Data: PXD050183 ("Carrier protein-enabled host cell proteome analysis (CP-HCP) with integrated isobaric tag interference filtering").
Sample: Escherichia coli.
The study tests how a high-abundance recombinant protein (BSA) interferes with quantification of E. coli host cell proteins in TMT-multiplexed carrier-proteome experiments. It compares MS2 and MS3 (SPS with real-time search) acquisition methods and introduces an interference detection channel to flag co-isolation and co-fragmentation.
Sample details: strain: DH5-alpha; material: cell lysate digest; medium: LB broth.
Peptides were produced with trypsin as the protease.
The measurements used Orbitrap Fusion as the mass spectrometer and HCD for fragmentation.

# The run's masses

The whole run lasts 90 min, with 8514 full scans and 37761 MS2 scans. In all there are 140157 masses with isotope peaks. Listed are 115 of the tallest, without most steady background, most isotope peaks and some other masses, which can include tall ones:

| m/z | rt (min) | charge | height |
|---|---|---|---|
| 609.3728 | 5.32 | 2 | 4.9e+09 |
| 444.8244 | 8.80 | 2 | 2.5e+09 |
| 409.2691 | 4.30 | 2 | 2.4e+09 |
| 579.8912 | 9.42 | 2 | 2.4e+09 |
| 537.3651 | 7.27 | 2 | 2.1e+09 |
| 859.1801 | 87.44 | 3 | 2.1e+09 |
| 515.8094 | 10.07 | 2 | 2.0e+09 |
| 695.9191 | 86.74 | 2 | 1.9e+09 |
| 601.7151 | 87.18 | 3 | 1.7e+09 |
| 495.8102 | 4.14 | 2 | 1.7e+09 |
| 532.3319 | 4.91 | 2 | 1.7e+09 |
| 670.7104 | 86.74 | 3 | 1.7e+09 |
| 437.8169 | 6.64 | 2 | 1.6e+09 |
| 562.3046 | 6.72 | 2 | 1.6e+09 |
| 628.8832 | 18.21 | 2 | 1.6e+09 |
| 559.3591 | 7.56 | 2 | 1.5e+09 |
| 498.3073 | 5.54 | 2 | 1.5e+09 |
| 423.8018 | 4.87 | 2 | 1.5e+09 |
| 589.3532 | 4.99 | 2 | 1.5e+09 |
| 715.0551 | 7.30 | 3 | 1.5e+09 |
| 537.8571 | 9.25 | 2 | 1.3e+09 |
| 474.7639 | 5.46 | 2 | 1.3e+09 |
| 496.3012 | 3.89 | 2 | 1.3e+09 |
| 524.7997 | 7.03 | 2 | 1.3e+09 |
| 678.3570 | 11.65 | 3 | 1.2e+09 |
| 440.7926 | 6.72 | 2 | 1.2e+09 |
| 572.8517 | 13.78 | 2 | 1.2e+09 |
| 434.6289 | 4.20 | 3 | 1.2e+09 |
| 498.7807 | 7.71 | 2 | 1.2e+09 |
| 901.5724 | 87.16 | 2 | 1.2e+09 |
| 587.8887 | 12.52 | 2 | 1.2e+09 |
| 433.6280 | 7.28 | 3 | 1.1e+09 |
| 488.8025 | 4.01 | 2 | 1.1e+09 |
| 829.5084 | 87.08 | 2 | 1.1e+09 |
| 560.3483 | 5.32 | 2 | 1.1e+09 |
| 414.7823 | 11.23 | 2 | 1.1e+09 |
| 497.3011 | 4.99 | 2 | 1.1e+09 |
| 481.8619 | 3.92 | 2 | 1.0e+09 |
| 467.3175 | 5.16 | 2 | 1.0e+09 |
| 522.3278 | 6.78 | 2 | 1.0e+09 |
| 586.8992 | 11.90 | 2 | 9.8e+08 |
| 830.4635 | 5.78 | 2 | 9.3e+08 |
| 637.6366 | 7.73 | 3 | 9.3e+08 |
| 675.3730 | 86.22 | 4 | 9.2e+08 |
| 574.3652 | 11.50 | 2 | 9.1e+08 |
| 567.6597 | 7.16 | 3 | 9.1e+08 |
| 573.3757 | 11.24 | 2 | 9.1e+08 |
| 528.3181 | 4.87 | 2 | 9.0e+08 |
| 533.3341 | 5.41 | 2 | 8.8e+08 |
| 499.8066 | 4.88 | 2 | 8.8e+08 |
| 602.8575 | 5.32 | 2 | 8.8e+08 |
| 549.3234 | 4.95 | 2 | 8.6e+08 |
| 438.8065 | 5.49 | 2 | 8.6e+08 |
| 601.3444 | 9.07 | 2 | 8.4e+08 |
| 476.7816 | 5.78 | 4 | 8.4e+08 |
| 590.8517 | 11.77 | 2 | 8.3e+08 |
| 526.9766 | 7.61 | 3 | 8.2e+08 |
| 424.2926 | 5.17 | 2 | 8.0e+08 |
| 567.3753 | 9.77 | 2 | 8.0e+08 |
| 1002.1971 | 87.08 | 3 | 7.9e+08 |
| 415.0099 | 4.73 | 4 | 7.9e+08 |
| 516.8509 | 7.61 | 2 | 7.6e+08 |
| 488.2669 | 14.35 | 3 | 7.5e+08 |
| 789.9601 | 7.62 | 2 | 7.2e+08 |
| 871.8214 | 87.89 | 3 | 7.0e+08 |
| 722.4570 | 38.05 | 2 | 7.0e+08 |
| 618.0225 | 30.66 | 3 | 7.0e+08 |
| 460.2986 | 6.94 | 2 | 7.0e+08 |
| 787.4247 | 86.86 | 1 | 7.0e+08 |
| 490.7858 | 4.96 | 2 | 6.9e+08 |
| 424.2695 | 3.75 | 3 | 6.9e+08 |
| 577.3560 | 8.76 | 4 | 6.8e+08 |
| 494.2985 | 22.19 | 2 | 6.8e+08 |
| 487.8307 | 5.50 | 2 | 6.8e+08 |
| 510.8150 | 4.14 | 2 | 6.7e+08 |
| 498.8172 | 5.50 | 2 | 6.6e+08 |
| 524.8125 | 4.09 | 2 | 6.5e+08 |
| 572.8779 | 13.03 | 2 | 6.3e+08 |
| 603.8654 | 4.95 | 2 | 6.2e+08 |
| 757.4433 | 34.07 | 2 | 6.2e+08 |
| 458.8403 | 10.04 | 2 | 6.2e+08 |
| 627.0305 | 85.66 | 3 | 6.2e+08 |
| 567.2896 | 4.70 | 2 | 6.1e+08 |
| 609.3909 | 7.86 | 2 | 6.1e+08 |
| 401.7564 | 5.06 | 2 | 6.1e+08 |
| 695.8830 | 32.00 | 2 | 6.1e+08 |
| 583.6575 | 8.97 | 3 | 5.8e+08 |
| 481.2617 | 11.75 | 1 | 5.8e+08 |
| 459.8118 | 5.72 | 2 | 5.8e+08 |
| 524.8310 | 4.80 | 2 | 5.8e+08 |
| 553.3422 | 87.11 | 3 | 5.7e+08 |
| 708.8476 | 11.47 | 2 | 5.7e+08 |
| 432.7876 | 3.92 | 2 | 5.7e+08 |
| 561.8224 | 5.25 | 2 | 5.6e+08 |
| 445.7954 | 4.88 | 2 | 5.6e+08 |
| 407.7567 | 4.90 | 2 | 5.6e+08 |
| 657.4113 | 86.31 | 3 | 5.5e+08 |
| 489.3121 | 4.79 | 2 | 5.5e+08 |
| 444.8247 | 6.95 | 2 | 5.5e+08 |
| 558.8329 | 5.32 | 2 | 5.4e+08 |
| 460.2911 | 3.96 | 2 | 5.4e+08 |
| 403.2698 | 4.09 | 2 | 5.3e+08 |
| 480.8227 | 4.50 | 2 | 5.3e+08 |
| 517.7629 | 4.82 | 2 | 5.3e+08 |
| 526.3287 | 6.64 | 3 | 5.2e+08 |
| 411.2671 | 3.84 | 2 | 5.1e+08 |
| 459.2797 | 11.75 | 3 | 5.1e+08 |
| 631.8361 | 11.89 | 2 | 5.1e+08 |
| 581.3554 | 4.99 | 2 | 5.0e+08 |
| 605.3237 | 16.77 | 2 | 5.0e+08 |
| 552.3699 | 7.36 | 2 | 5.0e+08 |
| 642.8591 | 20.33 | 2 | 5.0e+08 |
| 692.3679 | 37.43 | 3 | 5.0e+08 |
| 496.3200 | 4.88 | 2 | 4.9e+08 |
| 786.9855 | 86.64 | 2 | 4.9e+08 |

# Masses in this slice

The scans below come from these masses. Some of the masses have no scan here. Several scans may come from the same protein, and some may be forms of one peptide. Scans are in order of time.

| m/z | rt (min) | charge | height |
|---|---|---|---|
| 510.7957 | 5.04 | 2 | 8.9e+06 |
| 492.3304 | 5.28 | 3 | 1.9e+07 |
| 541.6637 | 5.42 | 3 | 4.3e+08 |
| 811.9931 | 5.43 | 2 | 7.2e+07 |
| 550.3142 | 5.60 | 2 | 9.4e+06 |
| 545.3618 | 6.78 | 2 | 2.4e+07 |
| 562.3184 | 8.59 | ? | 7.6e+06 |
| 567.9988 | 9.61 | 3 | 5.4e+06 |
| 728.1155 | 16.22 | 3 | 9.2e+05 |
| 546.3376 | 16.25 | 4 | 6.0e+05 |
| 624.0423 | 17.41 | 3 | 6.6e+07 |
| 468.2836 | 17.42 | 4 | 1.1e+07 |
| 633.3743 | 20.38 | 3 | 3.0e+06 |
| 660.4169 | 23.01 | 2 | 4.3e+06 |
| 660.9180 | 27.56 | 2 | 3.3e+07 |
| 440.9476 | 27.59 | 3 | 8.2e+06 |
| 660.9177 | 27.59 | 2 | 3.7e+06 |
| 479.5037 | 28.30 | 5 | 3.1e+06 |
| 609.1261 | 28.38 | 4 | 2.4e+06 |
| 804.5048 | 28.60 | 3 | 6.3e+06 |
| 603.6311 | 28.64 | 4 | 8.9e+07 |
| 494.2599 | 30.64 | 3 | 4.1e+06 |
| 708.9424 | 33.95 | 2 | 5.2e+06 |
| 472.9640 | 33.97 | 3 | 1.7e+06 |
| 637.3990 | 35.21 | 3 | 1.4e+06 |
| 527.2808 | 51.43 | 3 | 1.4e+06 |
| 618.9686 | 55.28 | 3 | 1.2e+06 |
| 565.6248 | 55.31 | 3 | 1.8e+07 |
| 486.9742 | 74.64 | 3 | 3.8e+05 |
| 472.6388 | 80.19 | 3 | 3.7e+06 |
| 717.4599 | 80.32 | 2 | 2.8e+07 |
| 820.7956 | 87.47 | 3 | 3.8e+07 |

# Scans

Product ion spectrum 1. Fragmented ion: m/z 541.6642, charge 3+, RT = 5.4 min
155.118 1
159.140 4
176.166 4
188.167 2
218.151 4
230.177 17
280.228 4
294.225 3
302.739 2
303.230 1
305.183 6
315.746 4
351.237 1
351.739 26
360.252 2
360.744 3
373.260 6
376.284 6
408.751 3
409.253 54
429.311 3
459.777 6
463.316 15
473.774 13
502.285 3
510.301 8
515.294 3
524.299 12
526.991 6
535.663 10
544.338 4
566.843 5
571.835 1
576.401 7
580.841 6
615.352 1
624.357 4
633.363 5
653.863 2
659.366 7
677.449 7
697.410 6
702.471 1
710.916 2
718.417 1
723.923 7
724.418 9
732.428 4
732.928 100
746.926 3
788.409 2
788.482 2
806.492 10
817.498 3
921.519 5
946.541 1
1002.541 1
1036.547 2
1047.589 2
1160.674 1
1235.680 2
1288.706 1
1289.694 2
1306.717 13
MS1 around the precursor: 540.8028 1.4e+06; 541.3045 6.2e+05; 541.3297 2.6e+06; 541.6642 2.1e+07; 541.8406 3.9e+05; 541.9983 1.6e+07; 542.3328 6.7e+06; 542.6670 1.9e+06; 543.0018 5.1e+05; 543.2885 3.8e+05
Identified fragments: {"y1": 376.28, "y2": 463.32, "y3": 576.40, "y4": 677.45, "y5": 806.49, "y6": 921.52, "y7": 1036.55, "b1++": 294.23, "b2": 702.47, "b2++": 351.74, "b3": 817.50, "b3++": 409.25, "b4": 946.54, "b4++": 473.77, "b5": 1047.59, "b5++": 524.30, "b6": 1160.67, "b6++": 580.84, "b7++": 624.36, "y5-H2O": 788.48, "b5-H2O++": 515.29, "b6-H2O++": 571.84, "b7-H2O++": 615.35, "parent-H2O+++": 535.66}
ID: [+229.1629]-K[+229.1629]DDETLSK[+229.1629], confident, 99%
Source protein: Phosphoglycerate kinase (pgk, P0A799)

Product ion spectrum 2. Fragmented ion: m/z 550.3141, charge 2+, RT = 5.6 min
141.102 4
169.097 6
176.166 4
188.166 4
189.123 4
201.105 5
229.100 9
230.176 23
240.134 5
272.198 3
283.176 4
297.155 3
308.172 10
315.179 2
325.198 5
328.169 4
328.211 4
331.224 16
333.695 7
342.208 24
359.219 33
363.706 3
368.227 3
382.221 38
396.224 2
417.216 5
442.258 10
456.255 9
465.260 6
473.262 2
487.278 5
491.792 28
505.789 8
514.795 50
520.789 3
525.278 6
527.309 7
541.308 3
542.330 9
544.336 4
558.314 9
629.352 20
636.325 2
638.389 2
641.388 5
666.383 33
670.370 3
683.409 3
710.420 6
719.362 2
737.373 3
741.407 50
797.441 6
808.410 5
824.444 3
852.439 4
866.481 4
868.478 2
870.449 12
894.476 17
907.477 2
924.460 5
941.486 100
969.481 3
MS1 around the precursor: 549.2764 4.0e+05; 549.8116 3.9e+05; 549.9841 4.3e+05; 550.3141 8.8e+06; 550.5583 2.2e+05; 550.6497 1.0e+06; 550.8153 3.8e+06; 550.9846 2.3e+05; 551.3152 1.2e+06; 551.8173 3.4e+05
Identified fragments: {"y2": 189.12, "y4": 417.22, "y7": 741.41, "b1": 359.22, "b3": 527.31, "b4": 683.41, "b4++": 342.21, "b6++": 456.26, "b7++": 505.79, "b4-NH3": 666.38, "b4-NH3++": 333.70, "b5-NH3++": 382.22, "b6-NH3": 894.48, "a1": 331.22, "parent-H2O++": 541.31, "internal PAR": 325.20, "internal PMV": 328.17}
ID: [+229.1629]-EPARPMVA, fairly confident, 90%
Source protein: Phosphoglycerate kinase (pgk, P0A799)

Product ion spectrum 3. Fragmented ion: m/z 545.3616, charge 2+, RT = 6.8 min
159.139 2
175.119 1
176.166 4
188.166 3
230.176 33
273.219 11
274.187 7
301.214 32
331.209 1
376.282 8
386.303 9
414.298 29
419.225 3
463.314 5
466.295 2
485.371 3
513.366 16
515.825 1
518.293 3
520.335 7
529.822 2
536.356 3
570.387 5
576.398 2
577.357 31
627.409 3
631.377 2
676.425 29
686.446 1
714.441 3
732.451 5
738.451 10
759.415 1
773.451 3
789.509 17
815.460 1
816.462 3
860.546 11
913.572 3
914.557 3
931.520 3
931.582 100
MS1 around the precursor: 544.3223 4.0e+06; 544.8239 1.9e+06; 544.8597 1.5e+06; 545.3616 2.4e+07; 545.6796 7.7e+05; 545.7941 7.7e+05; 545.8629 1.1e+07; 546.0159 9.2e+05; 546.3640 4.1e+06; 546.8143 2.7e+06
Identified fragments: {"y1": 376.28, "y2": 463.31, "y3": 520.34, "y4": 577.36, "y5": 676.43, "y6": 789.51, "b1": 301.21, "b2": 414.30, "b3": 513.37, "b4": 570.39, "b5": 627.41, "b6": 714.44, "a1": 273.22, "a2": 386.30, "a3": 485.37, "a6": 686.45, "parent-H2O++": 536.36}
ID: [+229.1629]-AIVGGSK[+229.1629], confident, 99%
Source protein: Phosphoglycerate kinase (pgk, P0A799)

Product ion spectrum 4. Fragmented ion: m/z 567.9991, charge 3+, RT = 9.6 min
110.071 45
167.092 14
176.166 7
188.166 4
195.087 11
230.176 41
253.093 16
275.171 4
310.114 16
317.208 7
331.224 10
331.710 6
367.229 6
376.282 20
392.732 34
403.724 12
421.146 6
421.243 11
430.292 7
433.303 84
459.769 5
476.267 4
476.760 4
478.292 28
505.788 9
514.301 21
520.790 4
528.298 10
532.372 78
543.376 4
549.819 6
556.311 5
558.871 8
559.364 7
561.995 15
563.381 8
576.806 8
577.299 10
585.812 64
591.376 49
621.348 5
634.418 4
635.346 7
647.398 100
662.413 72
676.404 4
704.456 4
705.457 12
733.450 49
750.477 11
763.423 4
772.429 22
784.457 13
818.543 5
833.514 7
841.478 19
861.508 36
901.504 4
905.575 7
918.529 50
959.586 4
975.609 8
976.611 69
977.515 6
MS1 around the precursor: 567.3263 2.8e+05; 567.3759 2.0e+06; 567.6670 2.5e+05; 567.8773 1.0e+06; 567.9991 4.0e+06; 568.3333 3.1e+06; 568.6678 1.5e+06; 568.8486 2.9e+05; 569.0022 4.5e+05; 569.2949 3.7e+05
Identified fragments: {"y1": 376.28, "y2": 433.30, "y3": 532.37, "y4": 647.40, "y5": 784.46, "y5++": 392.73, "y6": 841.48, "y6++": 421.24, "y8++": 520.79, "y9++": 556.31, "b1": 331.22, "b2": 478.29, "b3": 591.38, "b4": 662.41, "b5": 733.45, "b6": 861.51, "b7": 918.53, "b8++": 528.30, "b9++": 585.81, "b10++": 635.35, "y7-H2O++": 476.27, "y7-NH3++": 476.76, "b7-NH3": 901.50, "b9-H2O++": 576.81, "b9-NH3++": 577.30, "a3": 563.38, "a4": 634.42, "a5": 705.46, "a6": 833.51, "parent-H2O+++": 562.00, "internal GH-CO": 167.09, "internal GH": 195.09, "internal HD": 253.09, "internal GHD": 310.11, "H immonium": 110.07}
ID: [+229.1629]-TFIAAQGHDVGK[+229.1629], confident, 99%
Source protein: Phosphoglycerate kinase (pgk, P0A799)

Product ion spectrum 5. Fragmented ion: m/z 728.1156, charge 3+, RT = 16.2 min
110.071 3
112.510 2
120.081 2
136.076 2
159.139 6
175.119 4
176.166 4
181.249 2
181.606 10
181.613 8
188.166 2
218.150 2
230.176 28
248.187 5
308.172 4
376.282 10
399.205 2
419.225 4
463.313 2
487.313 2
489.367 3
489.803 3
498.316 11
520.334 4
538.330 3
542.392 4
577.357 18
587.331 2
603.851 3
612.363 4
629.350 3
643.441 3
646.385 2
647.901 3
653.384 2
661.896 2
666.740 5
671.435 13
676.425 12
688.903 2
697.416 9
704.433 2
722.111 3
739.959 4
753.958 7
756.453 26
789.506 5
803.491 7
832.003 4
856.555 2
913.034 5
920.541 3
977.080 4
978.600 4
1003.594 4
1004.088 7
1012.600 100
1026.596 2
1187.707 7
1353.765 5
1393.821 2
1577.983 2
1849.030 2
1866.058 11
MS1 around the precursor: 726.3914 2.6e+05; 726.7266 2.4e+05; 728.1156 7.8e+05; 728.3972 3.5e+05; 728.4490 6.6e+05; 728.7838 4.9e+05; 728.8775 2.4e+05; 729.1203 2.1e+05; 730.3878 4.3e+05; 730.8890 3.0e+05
Compared with scan 3, this peptide measures about 1092.62 Da heavier. Shared peaks include scan 3's y1, y2, y3, y4, y5 and y6. Moved by the same mass: that scan's b1 to 1393.82 (b11 here).
Identified fragments: {"y1": 376.28, "y2": 463.31, "y3": 520.33, "y4": 577.36, "y5": 676.43, "y6": 789.51, "y10": 1187.71, "y13++": 756.45, "y15+++": 666.74, "y16+++": 704.43, "b3": 542.39, "b4": 671.44, "b7++": 498.32, "b9++": 612.36, "b10++": 661.90, "b11": 1393.82, "b11++": 697.42, "b12++": 753.96, "b13++": 803.49, "b14++": 832.00, "b7-NH3": 978.60, "b7-NH3++": 489.80, "b8-NH3++": 538.33, "b9-NH3++": 603.85, "b10-NH3++": 653.38, "b11-NH3++": 688.90, "a4": 643.44, "parent-H2O+++": 722.11, "internal PMVA": 399.21}
ID: ALK[+229.1629]EPARPMVAIVGGSK[+229.1629], confident, 99%
Source protein: Phosphoglycerate kinase (pgk, P0A799)

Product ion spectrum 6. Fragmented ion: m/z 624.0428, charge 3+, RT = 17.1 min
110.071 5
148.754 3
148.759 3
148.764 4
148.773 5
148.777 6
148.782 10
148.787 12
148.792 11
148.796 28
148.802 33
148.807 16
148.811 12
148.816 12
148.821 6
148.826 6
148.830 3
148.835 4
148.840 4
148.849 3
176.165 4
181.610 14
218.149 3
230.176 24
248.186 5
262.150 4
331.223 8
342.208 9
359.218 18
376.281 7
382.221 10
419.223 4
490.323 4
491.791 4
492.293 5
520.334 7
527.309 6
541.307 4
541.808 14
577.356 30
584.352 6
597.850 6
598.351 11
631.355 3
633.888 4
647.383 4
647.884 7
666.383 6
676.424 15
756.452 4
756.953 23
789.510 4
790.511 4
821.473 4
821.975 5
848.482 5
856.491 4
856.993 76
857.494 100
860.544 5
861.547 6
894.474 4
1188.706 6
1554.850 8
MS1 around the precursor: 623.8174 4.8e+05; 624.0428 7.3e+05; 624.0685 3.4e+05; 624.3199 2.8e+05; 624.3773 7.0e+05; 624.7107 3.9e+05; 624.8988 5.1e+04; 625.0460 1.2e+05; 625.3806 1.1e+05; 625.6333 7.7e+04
Compared with scan 5, the neutral mass is about 312.22 Da lighter. The peaks in common include scan 5's y1, y3, y4, y5, y6 and y13++. Moved by the same mass, divided by the ion's charge: that scan's b4 to 359.22 (b1 here), b7++ to 342.21 (b4++ here), b11++ to 541.31 (b8++ here), b12++ to 597.85 (b9++ here), b13++ to 647.38 (b10++ here).
Identified fragments: {"y1": 376.28, "y3": 520.33, "y4": 577.36, "y5": 676.42, "y6": 789.51, "y7": 860.54, "y13++": 756.45, "b1": 359.22, "b3": 527.31, "b4++": 342.21, "b8++": 541.31, "b9++": 597.85, "b10++": 647.38, "b4-NH3": 666.38, "b5-NH3++": 382.22, "b6-NH3": 894.47, "a1": 331.22}
ID: [+229.1629]-EPARPMVAIVGGSK[+229.1629], confident, 99%
Source protein: Phosphoglycerate kinase (pgk, P0A799)

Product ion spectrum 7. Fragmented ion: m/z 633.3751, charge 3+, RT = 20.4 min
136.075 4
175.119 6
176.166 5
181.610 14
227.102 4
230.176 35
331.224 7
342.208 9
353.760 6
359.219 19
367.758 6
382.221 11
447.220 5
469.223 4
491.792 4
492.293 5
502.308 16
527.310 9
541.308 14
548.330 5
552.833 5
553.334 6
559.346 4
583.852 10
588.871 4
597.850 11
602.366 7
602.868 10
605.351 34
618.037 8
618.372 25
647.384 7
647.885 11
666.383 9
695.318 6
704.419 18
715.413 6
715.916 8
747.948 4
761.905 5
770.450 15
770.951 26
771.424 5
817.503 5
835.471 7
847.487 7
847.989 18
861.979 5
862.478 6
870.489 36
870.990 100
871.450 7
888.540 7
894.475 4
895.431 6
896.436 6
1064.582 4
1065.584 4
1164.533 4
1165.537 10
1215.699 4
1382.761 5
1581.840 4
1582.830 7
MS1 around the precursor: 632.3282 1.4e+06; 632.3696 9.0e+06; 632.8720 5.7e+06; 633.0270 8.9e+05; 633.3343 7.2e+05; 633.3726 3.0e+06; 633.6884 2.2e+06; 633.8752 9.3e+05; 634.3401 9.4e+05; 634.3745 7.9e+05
Against scan 6, this peptide measures about 28.00 Da heavier. Shared peaks include scan 6's b1, b3, b4++, b8++, b9++ and b10++. Shifted by that mass: that scan's y3 to 548.33, y4 to 605.35, y5 to 704.42, y6 to 817.50, y7 to 888.54.
Identified fragments: {"y3": 548.33, "y4": 605.35, "y5": 704.42, "y6": 817.50, "y7": 888.54, "y10": 1215.70, "y13++": 770.45, "b1": 359.22, "b3": 527.31, "b4++": 342.21, "b8++": 541.31, "b9++": 597.85, "b10++": 647.38, "b4-NH3": 666.38, "b5-NH3++": 382.22, "b6-NH3": 894.48, "b8-NH3": 1064.58, "a1": 331.22, "y13++ iso1": 770.95, "b8-NH3 iso1": 1065.58}
ID: [+229.1629]-EPARPMVAIVGGS[+27.9949]K[+229.1629], fairly confident, 85%
Source protein: Phosphoglycerate kinase (pgk, P0A799)

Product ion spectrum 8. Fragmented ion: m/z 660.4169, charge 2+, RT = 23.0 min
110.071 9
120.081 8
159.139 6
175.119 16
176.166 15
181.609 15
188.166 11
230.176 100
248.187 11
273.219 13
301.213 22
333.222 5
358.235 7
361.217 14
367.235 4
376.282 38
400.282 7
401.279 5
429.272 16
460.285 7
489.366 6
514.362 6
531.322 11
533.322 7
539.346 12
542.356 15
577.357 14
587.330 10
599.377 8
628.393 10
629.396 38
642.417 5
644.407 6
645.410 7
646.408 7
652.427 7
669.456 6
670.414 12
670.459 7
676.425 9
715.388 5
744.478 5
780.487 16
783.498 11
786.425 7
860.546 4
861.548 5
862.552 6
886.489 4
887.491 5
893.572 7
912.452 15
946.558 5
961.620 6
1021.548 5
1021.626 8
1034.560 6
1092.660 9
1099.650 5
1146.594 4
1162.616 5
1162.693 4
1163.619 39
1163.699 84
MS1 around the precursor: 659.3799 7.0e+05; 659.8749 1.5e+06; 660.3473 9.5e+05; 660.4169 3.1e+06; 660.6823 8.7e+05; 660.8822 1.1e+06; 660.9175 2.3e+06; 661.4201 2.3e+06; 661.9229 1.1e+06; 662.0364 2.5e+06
Against scan 3, the neutral mass is about 230.11 Da heavier. Recurring here: scan 3's y1, y4 and y5. Moved by the same mass: scan 3's b1 to 531.32 (b3 here), b2 to 644.41 (b4 here).
Identified fragments: {"y1": 376.28, "y4": 577.36, "y5": 676.43, "y7": 860.55, "b1": 361.22, "b2": 460.29, "b3": 531.32, "b4": 644.41, "a1": 333.22}
ID: [+229.1629]-MVAIVGGSK[+229.1629], leaning, 80%
Source protein: Phosphoglycerate kinase (pgk, P0A799), if the peptide is right

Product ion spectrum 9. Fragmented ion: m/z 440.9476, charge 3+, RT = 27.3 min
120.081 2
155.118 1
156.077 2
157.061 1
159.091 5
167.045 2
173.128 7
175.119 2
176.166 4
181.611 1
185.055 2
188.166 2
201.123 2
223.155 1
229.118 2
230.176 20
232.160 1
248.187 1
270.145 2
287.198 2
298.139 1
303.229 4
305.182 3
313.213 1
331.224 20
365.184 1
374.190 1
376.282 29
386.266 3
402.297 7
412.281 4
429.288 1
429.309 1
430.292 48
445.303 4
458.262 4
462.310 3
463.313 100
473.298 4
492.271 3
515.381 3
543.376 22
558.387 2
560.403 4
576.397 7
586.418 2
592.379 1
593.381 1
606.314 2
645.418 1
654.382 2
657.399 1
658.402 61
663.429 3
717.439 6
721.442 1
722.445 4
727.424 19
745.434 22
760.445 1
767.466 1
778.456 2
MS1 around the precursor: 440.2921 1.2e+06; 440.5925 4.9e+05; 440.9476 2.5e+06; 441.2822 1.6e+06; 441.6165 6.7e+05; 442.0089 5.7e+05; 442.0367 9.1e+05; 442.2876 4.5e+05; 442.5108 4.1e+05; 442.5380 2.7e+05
Identified fragments: {"y1": 376.28, "y2": 463.31, "y2++": 232.16, "y3": 576.40, "y4": 663.43, "y5": 778.46, "b1": 331.22, "b2": 430.29, "b3": 543.38, "b4": 658.40, "b5": 745.43, "y2-H2O": 445.30, "y2-H2O++": 223.16, "y3-H2O": 558.39, "y4-H2O": 645.42, "y5-H2O": 760.45, "b2-H2O": 412.28, "b5-H2O": 727.42, "a1": 303.23, "a2": 402.30, "a3": 515.38, "a5": 717.44}
ID: [+229.1629]-TVLDSLSK[+229.1629], confident, 99%
Source protein: Phosphoglycerate kinase (pgk, P0A799)

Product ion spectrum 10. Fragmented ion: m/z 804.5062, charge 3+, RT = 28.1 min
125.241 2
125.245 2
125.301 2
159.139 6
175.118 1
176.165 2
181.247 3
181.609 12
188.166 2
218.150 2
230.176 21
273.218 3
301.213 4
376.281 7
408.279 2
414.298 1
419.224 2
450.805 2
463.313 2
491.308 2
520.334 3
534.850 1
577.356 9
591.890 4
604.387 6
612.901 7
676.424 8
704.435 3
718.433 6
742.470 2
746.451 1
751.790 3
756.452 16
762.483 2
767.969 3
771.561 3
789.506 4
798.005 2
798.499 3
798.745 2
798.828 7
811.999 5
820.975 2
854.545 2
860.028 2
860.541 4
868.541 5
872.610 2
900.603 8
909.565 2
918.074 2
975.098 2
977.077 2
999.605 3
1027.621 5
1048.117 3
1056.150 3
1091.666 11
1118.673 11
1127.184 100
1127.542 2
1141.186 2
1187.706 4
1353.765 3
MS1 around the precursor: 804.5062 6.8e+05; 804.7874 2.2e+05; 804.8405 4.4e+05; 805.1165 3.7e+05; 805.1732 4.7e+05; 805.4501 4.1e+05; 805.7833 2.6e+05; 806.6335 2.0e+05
Relative to scan 5, the neutral mass is about 229.17 Da heavier. Recurring here: scan 5's y2, y3, y4, y5, y6, y10, y13++ and y16+++. Shifted by that mass, divided by the ion's charge: that scan's b3 to 771.56, b4 to 900.60, b7++ to 612.90, b11++ to 812.00, b12++ to 868.54.
Identified fragments: {"y1": 376.28, "y2": 463.31, "y3": 520.33, "y4": 577.36, "y5": 676.42, "y6": 789.51, "y7": 860.54, "y10": 1187.71, "y13++": 756.45, "y14++": 820.98, "y15++": 999.61, "y16++": 1056.15, "y16+++": 704.44, "b1": 301.21, "b2": 414.30, "b3": 771.56, "b4": 900.60, "b4++": 450.81, "b6++": 534.85, "b7++": 612.90, "b11++": 812.00, "b12++": 868.54, "b13++": 918.07, "b15++": 975.10, "b7-NH3++": 604.39, "b9-NH3++": 718.43, "b10-NH3++": 767.97, "b12-NH3++": 860.03, "b13-NH3++": 909.57, "a1": 273.22, "parent-H2O+++": 798.50, "parent-NH3+++": 798.83}
ID: [+229.1629]-ALK[+229.1629]EPARPMVAIVGGSK[+229.1629], confident, 99%
Source protein: Phosphoglycerate kinase (pgk, P0A799)

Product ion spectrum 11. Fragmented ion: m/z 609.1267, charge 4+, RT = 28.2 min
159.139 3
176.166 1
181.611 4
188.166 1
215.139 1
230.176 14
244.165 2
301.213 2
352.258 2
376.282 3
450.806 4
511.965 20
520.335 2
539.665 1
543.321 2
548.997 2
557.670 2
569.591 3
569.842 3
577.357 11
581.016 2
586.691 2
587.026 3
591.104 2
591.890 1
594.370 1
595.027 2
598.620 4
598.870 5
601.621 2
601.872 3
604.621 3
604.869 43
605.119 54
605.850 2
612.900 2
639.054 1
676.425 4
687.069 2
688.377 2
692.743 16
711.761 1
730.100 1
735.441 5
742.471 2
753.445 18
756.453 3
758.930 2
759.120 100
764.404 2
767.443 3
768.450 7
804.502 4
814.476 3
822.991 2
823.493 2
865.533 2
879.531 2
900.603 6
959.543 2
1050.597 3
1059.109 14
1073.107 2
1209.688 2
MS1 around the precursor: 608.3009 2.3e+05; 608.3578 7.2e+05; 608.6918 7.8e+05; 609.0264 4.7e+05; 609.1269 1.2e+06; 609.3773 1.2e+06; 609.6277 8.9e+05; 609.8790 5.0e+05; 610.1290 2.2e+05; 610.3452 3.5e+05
Identified fragments: nothing assigned
ID: unidentified

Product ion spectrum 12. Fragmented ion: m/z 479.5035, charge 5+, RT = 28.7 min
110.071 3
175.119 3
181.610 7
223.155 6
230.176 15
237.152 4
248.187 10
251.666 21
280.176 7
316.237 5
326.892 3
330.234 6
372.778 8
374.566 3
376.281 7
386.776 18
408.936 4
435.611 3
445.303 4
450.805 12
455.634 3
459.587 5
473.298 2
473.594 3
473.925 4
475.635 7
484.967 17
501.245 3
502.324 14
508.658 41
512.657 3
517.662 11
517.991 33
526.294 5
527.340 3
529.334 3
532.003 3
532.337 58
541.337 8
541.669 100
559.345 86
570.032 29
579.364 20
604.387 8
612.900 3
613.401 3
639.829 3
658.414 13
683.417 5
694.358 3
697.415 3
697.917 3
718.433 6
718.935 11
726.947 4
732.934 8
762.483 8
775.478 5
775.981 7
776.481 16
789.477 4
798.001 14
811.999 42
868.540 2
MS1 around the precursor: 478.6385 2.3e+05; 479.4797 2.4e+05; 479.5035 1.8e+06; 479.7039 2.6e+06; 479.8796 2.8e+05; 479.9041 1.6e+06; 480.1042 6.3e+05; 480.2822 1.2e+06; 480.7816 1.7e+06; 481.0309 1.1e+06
Relative to scan 10, the neutral mass is about 18.02 Da lighter. Recurring here: that scan's b4++, b7++, b11++, b12++ and y1. Moved by the same mass: scan 10's y2 to 445.30, y3 to 502.32, y4 to 559.35, y5 to 658.41.
Identified fragments: {"y1": 376.28, "y2": 445.30, "y2++": 223.16, "y3": 502.32, "y3++": 251.67, "y4": 559.35, "y4++": 280.18, "y5": 658.41, "b4++": 450.81, "b7++": 612.90, "b7+++": 408.94, "b9++": 726.95, "b9+++": 484.97, "b10++": 776.48, "b10+++": 517.99, "b11++": 812.00, "b11+++": 541.67, "b12++": 868.54, "b12+++": 579.36, "y4-H2O": 541.34, "b7-NH3++": 604.39, "b9-NH3++": 718.43, "b7++ iso1": 613.40}
ID: [+229.1629]-ALK[+229.1629]EPARPMVAIVGGS[-18.0106]K[+229.1629], fairly confident, 90%
Source protein: Phosphoglycerate kinase (pgk, P0A799)

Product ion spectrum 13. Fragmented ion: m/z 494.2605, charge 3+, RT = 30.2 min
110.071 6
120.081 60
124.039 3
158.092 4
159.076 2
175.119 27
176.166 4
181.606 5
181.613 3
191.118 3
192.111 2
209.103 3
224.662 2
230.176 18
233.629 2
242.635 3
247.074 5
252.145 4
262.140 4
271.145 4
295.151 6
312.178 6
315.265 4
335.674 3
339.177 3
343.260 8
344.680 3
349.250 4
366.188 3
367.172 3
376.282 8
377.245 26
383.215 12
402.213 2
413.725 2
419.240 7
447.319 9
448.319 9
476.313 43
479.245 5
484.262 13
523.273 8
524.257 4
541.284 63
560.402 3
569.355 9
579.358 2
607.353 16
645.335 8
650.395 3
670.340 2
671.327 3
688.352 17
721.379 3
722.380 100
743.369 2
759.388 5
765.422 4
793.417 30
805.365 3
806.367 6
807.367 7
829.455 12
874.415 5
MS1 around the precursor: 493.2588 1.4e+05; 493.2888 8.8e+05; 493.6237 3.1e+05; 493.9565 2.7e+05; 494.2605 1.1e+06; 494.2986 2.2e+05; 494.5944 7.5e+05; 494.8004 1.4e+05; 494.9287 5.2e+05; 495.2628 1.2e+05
Identified fragments: {"y1": 175.12, "y2": 312.18, "y3": 383.22, "y3++": 192.11, "y4": 484.26, "y4++": 242.64, "y5": 541.28, "y5++": 271.15, "y6": 688.35, "y6++": 344.68, "y7": 759.39, "y8": 874.42, "b3": 607.35, "b4": 722.38, "b5": 793.42, "y1-NH3": 158.09, "y2-NH3": 295.15, "y3-NH3": 366.19, "y4-H2O++": 233.63, "y5-H2O": 523.27, "y5-NH3": 524.26, "y5-H2O++": 262.14, "y6-H2O": 670.34, "y6-NH3": 671.33, "y6-H2O++": 335.67, "a3": 579.36, "internal GT": 159.08, "internal AH": 209.10, "internal MD": 247.07, "internal GTAH": 367.17, "H immonium": 110.07, "F immonium": 120.08}
ID: [+229.1629]-FVMDAFGTAHR, confident, 99%
Source protein: Phosphoglycerate kinase (pgk, P0A799)

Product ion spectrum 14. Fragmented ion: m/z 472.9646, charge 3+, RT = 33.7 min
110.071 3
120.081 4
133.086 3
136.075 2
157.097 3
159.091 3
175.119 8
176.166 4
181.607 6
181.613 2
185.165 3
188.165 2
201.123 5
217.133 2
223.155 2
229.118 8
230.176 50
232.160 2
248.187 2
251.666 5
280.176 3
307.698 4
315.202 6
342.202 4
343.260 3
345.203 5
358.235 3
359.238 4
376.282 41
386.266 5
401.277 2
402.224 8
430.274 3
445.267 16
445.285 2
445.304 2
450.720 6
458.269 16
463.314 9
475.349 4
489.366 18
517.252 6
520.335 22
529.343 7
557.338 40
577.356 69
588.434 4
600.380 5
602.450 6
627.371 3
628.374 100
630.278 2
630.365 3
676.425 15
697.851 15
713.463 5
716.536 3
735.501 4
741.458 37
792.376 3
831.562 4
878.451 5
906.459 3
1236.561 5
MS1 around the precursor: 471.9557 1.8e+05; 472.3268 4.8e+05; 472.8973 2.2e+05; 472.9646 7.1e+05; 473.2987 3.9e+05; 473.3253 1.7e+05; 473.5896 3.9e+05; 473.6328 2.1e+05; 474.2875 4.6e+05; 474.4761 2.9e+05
Compared with scan 3, the neutral mass is about 327.16 Da heavier. Recurring here: scan 3's y1, y2, y3, y4 and y5. Shifted by that mass: that scan's b1 to 628.37 (b4 here), b2 to 741.46 (b5 here).
Identified fragments: {"y1": 376.28, "y2": 463.31, "y2++": 232.16, "y3": 520.34, "y4": 577.36, "y5": 676.43, "b2": 458.27, "b3": 557.34, "b4": 628.37, "b5": 741.46, "y2-H2O": 445.30, "y2-H2O++": 223.16, "y3-H2O++": 251.67, "y4-H2O++": 280.18, "a2": 430.27, "a3": 529.34, "a4": 600.38, "a5": 713.46, "internal VG": 157.10}
ID: [+229.1629]-PMVAIVGGSK[+229.1629], confident, 99%
Source protein: Phosphoglycerate kinase (pgk, P0A799)

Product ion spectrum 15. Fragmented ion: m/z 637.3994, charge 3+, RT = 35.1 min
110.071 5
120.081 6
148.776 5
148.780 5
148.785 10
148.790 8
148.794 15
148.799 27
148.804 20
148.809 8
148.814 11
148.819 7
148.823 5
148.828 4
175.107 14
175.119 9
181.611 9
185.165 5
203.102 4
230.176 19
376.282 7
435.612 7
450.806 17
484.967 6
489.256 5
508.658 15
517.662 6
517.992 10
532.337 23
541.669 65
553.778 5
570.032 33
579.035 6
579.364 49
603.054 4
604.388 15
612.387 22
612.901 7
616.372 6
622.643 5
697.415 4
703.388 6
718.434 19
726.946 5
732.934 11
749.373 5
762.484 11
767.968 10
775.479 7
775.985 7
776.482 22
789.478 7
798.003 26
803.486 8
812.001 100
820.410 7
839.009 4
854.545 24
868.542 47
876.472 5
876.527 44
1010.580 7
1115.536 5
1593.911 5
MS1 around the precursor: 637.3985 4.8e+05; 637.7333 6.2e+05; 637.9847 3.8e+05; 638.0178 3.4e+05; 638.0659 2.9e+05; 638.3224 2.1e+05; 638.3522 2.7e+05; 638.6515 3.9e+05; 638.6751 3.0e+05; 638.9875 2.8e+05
Against scan 10, the neutral mass is about 501.32 Da lighter. The peaks in common include that scan's b4++, b7++, b11++ and b12++. Moved by the same mass: scan 10's y5 to 175.11 (y2 here).
Identified fragments: {"y2": 175.11, "y10": 1010.58, "b4++": 450.81, "b7++": 612.90, "b9++": 726.95, "b10++": 776.48, "b11++": 812.00, "b12++": 868.54, "b7-NH3++": 604.39, "b9-NH3++": 718.43, "b10-NH3++": 767.97, "b11-NH3++": 803.49}
ID: [+229.1629]-ALK[+229.1629]EPARPMVAIVG, leaning, 75%
Source protein: Phosphoglycerate kinase (pgk, P0A799), if the peptide is right

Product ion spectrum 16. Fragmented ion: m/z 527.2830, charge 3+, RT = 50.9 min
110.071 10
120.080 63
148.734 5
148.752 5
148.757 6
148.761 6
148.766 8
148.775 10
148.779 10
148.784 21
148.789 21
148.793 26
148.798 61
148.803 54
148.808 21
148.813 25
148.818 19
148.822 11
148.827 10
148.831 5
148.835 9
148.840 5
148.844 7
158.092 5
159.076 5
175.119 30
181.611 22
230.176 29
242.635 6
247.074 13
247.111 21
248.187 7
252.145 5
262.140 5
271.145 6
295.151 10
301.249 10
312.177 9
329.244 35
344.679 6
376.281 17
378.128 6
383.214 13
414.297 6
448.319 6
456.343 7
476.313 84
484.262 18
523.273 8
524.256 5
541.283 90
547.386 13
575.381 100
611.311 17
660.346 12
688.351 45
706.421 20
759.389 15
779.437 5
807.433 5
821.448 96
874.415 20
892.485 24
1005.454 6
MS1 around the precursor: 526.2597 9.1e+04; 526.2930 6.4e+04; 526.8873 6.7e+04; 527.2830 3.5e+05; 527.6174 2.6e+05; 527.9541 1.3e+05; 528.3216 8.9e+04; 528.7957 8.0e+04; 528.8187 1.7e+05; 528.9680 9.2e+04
Against scan 13, the neutral mass is about 99.07 Da heavier. Recurring here: scan 13's y4, y4++, y5, y5++, y6, y6++, y7 and y8. Shifted by that mass: that scan's b3 to 706.42 (b4 here), b4 to 821.45 (b5 here), b5 to 892.49 (b6 here).
Identified fragments: {"y1": 175.12, "y2": 312.18, "y3": 383.21, "y4": 484.26, "y4++": 242.64, "y5": 541.28, "y5++": 271.15, "y6": 688.35, "y6++": 344.68, "y7": 759.39, "y8": 874.42, "y9": 1005.45, "b4": 706.42, "b5": 821.45, "b6": 892.49, "y1-NH3": 158.09, "y2-NH3": 295.15, "y5-H2O": 523.27, "y5-NH3": 524.26, "y5-H2O++": 262.14, "internal GT": 159.08, "internal MD": 247.07, "H immonium": 110.07, "F immonium": 120.08}
ID: [+229.1629]-VFVMDAFGTAHR, confident, 99%
Source protein: Phosphoglycerate kinase (pgk, P0A799)

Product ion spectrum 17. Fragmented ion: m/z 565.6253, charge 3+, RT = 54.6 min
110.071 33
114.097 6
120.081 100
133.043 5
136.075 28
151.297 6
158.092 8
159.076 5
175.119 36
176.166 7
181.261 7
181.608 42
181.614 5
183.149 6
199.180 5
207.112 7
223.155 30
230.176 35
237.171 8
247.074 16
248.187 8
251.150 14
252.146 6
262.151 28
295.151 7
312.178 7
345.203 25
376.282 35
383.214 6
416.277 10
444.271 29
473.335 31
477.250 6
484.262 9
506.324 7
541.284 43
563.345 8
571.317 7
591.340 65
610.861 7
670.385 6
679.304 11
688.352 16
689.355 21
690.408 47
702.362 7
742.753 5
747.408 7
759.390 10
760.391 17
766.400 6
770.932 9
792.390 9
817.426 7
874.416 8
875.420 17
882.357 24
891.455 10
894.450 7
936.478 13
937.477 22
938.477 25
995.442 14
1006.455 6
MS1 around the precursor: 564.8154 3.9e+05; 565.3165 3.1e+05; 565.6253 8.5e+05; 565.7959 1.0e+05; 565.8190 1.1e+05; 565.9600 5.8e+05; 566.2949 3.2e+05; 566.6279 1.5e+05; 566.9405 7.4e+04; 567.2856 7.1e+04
Compared with scan 16, the neutral mass is about 115.03 Da heavier. Shared peaks include scan 16's y1, y2, y3, y4, y5, y6, y7 and y8. Moved by the same mass: scan 16's b5 to 936.48 (b6 here).
Identified fragments: {"y1": 175.12, "y2": 312.18, "y3": 383.21, "y4": 484.26, "y5": 541.28, "y6": 688.35, "y7": 759.39, "y8": 874.42, "b3": 591.34, "b4": 690.41, "b6": 936.48, "y1-NH3": 158.09, "y2-NH3": 295.15, "a3": 563.35, "internal GT": 159.08, "internal MD": 247.07, "internal VFVM": 477.25, "H immonium": 110.07, "F immonium": 120.08}
ID: [+229.1629]-DVFVMDAFGTAHR, confident, 99%
Source protein: Phosphoglycerate kinase (pgk, P0A799)

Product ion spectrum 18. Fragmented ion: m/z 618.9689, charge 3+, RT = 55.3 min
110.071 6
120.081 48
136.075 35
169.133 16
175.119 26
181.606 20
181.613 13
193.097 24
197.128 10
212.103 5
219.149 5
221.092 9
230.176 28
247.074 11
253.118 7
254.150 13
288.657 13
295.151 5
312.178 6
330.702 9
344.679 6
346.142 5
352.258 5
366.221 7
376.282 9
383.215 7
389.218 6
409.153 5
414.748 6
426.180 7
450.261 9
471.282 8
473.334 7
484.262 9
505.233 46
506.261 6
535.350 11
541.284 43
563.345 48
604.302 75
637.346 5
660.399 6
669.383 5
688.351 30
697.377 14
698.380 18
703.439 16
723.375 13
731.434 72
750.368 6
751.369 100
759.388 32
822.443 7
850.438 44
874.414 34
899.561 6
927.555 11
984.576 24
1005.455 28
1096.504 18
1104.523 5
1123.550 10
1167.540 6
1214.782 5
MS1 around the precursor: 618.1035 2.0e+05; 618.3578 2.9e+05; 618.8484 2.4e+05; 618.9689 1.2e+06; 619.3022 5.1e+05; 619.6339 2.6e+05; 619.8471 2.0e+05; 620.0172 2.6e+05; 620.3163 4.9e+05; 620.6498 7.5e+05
Compared with scan 17, this peptide measures about 160.03 Da heavier. The two peak together, so the shorter may have broken off the longer in the ion source. The peaks in common include scan 17's y1, y2, y3, y4, y5, y6, y7 and y8. Moved by the same mass: scan 17's b3 to 751.37 (b4 here), b4 to 850.44 (b5 here), b6 to 1096.50 (b7 here).
Identified fragments: {"y1": 175.12, "y2": 312.18, "y3": 383.22, "y4": 484.26, "y5": 541.28, "y6": 688.35, "y6++": 344.68, "y7": 759.39, "y8": 874.41, "y9": 1005.46, "y10": 1104.52, "b3": 604.30, "b4": 751.37, "b5": 850.44, "b7": 1096.50, "b8": 1167.54, "y2-NH3": 295.15, "a5": 822.44, "internal MD": 247.07, "internal VMD": 346.14, "H immonium": 110.07, "F immonium": 120.08}
ID: [+229.1629]-C[+57.0215]DVFVMDAFGTAHR, confident, 99%
Source protein: Phosphoglycerate kinase (pgk, P0A799)

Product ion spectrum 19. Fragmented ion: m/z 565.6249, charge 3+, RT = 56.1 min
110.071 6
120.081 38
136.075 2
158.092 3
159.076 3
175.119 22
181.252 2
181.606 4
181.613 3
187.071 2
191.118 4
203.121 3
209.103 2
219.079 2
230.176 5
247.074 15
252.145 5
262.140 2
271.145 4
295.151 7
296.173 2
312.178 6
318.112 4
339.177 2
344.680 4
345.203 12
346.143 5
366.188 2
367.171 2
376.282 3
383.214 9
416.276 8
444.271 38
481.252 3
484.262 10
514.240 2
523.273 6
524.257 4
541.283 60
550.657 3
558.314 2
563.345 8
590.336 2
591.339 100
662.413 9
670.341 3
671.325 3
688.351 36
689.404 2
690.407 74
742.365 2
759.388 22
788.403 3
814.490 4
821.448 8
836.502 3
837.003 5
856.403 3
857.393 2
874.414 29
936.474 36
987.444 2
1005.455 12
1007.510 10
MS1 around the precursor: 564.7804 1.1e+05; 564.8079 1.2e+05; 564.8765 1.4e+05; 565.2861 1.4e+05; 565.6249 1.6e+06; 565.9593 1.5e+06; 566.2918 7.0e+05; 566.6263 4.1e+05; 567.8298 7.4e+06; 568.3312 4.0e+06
The same precursor as scan 17, but 2 min later. Shared peaks include scan 17's y1, y2, y3, y4, y5, y6, y7 and y8.
Identified fragments: {"y1": 175.12, "y2": 312.18, "y3": 383.21, "y4": 484.26, "y5": 541.28, "y5++": 271.15, "y6": 688.35, "y6++": 344.68, "y7": 759.39, "y8": 874.41, "y9": 1005.46, "b3": 591.34, "b4": 690.41, "b5": 821.45, "b6": 936.47, "b7": 1007.51, "y1-NH3": 158.09, "y2-NH3": 295.15, "y3-NH3": 366.19, "y5-H2O": 523.27, "y5-NH3": 524.26, "y5-H2O++": 262.14, "y6-H2O": 670.34, "y6-NH3": 671.33, "y7-NH3": 742.37, "y8-H2O": 856.40, "y8-NH3": 857.39, "y9-H2O": 987.44, "internal GT": 159.08, "internal DA": 187.07, "internal AH": 209.10, "internal MD-CO": 219.08, "internal MD": 247.07, "internal MDA": 318.11, "internal VMD": 346.14, "internal GTAH": 367.17, "H immonium": 110.07, "F immonium": 120.08}
ID: [+229.1629]-DVFVMDAFGTAHR, confident, 99%
Source protein: Phosphoglycerate kinase (pgk, P0A799)

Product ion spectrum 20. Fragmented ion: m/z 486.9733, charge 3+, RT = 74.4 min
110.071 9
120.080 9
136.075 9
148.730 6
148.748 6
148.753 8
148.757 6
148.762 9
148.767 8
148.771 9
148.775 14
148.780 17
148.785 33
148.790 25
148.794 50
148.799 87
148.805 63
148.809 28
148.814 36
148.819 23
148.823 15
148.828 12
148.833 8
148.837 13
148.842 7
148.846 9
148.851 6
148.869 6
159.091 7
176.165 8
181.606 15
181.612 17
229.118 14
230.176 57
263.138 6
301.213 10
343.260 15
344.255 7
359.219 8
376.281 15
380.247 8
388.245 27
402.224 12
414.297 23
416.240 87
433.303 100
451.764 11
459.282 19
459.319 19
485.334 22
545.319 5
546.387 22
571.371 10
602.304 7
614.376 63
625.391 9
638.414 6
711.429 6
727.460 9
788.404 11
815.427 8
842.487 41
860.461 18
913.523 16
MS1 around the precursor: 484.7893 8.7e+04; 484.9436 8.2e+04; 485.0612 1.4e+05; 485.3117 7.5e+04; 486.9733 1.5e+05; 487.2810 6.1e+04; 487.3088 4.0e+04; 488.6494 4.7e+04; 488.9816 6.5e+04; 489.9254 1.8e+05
Identified fragments: {"y1": 376.28, "y2": 433.30, "y3": 546.39, "b1": 343.26, "b2": 414.30, "b3": 485.33, "b4": 614.38, "b5": 727.46, "b6": 842.49, "b7": 913.52}
ID: [+229.1629]-LAAELDALGK[+229.1629], confident, 99%
Source protein: Phosphoglycerate kinase (pgk, P0A799)

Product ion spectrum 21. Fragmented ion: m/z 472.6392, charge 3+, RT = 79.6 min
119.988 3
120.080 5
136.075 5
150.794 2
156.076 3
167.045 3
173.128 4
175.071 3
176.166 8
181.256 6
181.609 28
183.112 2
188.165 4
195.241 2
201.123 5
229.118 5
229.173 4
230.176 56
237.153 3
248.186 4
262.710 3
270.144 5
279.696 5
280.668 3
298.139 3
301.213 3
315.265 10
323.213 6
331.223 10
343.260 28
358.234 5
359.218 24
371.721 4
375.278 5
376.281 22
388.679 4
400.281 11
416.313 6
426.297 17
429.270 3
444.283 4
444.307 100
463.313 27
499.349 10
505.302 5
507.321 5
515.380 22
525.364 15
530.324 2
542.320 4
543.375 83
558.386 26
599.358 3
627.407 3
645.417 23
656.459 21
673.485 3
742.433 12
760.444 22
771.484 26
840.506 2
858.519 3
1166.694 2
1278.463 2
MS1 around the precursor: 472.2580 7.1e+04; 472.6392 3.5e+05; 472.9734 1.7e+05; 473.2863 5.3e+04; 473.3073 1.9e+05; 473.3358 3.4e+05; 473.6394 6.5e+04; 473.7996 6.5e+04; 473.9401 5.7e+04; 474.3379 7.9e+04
Identified fragments: nothing assigned
ID: unknown

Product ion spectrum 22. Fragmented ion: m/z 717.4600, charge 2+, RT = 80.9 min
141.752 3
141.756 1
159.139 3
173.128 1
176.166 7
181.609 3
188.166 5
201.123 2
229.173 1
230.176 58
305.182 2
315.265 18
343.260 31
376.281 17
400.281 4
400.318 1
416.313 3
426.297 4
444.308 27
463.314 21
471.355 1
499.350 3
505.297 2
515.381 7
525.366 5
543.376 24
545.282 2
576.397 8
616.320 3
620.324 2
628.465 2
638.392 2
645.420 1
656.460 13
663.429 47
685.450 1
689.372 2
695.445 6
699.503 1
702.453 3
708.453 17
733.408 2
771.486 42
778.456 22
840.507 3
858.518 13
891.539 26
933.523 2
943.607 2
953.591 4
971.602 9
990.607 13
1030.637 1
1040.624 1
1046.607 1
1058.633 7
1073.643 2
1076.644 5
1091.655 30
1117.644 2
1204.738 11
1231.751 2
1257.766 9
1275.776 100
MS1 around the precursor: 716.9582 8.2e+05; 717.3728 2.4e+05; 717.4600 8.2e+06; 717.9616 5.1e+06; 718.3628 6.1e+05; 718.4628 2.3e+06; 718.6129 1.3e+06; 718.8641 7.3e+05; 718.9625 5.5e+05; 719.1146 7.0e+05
Relative to scan 9, this peptide measures about 113.08 Da heavier. Recurring here: scan 9's y1, y2, y3, y4 and y5. Shifted by that mass: scan 9's b1 to 444.31 (b2 here), b2 to 543.38 (b3 here), b3 to 656.46 (b4 here), b4 to 771.49 (b5 here), b5 to 858.52 (b6 here).
Identified fragments: {"y1": 376.28, "y2": 463.31, "y3": 576.40, "y4": 663.43, "y5": 778.46, "y6": 891.54, "y7": 990.61, "y8": 1091.66, "b1": 343.26, "b2": 444.31, "b3": 543.38, "b4": 656.46, "b5": 771.49, "b6": 858.52, "b7": 971.60, "b8": 1058.63, "y4-H2O": 645.42, "y8-H2O": 1073.64, "b2-H2O": 426.30, "b3-H2O": 525.37, "b6-H2O": 840.51, "b7-H2O": 953.59, "b8-H2O": 1040.62, "a1": 315.27, "a2": 416.31, "a3": 515.38, "a4": 628.47, "a7": 943.61, "a8": 1030.64, "parent-H2O++": 708.45, "internal TV-CO": 173.13, "internal TV": 201.12}
ID: [+229.1629]-LTVLDSLSK[+229.1629], confident, 99%
Source protein: Phosphoglycerate kinase (pgk, P0A799)

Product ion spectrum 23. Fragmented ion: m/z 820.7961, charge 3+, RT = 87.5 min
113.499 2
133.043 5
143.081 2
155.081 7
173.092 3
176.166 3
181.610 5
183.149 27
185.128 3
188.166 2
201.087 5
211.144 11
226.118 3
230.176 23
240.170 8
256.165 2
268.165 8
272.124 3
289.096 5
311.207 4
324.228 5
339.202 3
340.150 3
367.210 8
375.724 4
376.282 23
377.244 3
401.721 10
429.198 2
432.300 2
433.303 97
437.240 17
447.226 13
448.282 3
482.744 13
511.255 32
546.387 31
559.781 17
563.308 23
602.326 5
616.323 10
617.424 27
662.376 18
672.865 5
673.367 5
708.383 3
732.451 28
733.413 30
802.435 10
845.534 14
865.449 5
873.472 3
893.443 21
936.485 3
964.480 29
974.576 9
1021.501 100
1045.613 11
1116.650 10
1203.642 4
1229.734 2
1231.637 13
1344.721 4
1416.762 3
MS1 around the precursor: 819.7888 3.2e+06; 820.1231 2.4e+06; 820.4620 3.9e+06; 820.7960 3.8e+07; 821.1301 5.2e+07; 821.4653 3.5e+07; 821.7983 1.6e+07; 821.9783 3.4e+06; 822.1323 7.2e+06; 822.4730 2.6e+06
Compared with scan 20, this peptide measures about 1001.47 Da heavier. The peaks in common include scan 20's y1, y2 and y3. Shifted by that mass: that scan's b1 to 1344.72 (b11 here).
Identified fragments: {"y1": 376.28, "y2": 433.30, "y3": 546.39, "y4": 617.42, "y5": 732.45, "y6": 845.53, "y7": 974.58, "y8": 1045.61, "y9": 1116.65, "y10": 1229.73, "b1": 377.24, "b2": 448.28, "b3": 563.31, "b4": 662.38, "b5": 733.41, "b6": 893.44, "b7": 964.48, "b8": 1021.50, "b10": 1231.64, "b11": 1344.72, "a6": 865.45, "a7": 936.49, "a10": 1203.64, "internal AA": 143.08, "internal GP": 155.08, "internal AE-CO": 173.09, "internal PL-CO": 183.15, "internal LA": 185.13, "internal AE": 201.09, "internal PL": 211.14, "internal AGP": 226.12, "internal LAA": 256.17, "internal GPL": 268.17, "internal AAE": 272.12, "internal C[+57.0215]AG": 289.10, "internal PLL": 324.23, "internal AGPL": 339.20, "internal AELD": 429.20, "C(cam) immonium": 133.04}
ID: [+229.1629]-FADVAC[+57.0215]AGPLLAAELDALGK[+229.1629], confident, 99%
Source protein: Phosphoglycerate kinase (pgk, P0A799)

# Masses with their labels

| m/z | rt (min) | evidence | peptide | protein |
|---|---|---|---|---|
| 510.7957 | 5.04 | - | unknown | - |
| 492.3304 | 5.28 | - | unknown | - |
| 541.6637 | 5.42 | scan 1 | [+229.1629]-K[+229.1629]DDETLSK[+229.1629] | pgk |
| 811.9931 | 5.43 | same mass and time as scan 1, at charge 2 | [+229.1629]-K[+229.1629]DDETLSK[+229.1629] | pgk |
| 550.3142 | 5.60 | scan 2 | [+229.1629]-EPARPMVA | pgk |
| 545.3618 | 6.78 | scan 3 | [+229.1629]-AIVGGSK[+229.1629] | pgk |
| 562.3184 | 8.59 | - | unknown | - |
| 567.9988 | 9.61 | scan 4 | [+229.1629]-TFIAAQGHDVGK[+229.1629] | pgk |
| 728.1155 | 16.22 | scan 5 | ALK[+229.1629]EPARPMVAIVGGSK[+229.1629] | pgk |
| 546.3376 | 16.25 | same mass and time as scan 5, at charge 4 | ALK[+229.1629]EPARPMVAIVGGSK[+229.1629] | pgk |
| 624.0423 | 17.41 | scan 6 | [+229.1629]-EPARPMVAIVGGSK[+229.1629] | pgk |
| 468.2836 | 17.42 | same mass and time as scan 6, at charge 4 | [+229.1629]-EPARPMVAIVGGSK[+229.1629] | pgk |
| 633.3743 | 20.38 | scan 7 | [+229.1629]-EPARPMVAIVGGS[+27.9949]K[+229.1629] | pgk |
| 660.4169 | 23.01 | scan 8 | [+229.1629]-MVAIVGGSK[+229.1629] (uncertain) | pgk, if the peptide is right |
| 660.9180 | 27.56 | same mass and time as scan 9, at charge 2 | [+229.1629]-TVLDSLSK[+229.1629] | pgk |
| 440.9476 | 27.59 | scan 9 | [+229.1629]-TVLDSLSK[+229.1629] | pgk |
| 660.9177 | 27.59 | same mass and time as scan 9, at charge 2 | [+229.1629]-TVLDSLSK[+229.1629] | pgk |
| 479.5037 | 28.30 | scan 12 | [+229.1629]-ALK[+229.1629]EPARPMVAIVGGS[-18.0106]K[+229.1629] | pgk |
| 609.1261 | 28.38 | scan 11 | unknown | - |
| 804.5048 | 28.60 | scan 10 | [+229.1629]-ALK[+229.1629]EPARPMVAIVGGSK[+229.1629] | pgk |
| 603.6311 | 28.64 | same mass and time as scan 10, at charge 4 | [+229.1629]-ALK[+229.1629]EPARPMVAIVGGSK[+229.1629] | pgk |
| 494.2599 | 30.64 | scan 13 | [+229.1629]-FVMDAFGTAHR | pgk |
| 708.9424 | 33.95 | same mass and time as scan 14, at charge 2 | [+229.1629]-PMVAIVGGSK[+229.1629] | pgk |
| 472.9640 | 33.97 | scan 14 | [+229.1629]-PMVAIVGGSK[+229.1629] | pgk |
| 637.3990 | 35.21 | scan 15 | [+229.1629]-ALK[+229.1629]EPARPMVAIVG (uncertain) | pgk, if the peptide is right |
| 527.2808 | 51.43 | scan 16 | [+229.1629]-VFVMDAFGTAHR | pgk |
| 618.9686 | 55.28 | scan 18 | [+229.1629]-C[+57.0215]DVFVMDAFGTAHR | pgk |
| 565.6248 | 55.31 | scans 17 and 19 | [+229.1629]-DVFVMDAFGTAHR | pgk |
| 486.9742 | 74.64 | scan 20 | [+229.1629]-LAAELDALGK[+229.1629] | pgk |
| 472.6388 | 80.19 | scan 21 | unknown | - |
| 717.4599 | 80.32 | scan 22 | [+229.1629]-LTVLDSLSK[+229.1629] | pgk |
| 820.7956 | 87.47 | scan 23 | [+229.1629]-FADVAC[+57.0215]AGPLLAAELDALGK[+229.1629] | pgk |

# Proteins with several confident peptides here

- Scans 1, 2, 3, 4, 5, 6, 7, 9, 10, 12, 13, 14, 16, 17, 18, 19, 20, 22 and 23: 15 peptides of Phosphoglycerate kinase (pgk, P0A799). These scans cover residues 120-127, 133-146, 157-193, 198-206 and 220-231 of its 387 residues. Scans 8 and 15 may belong here too.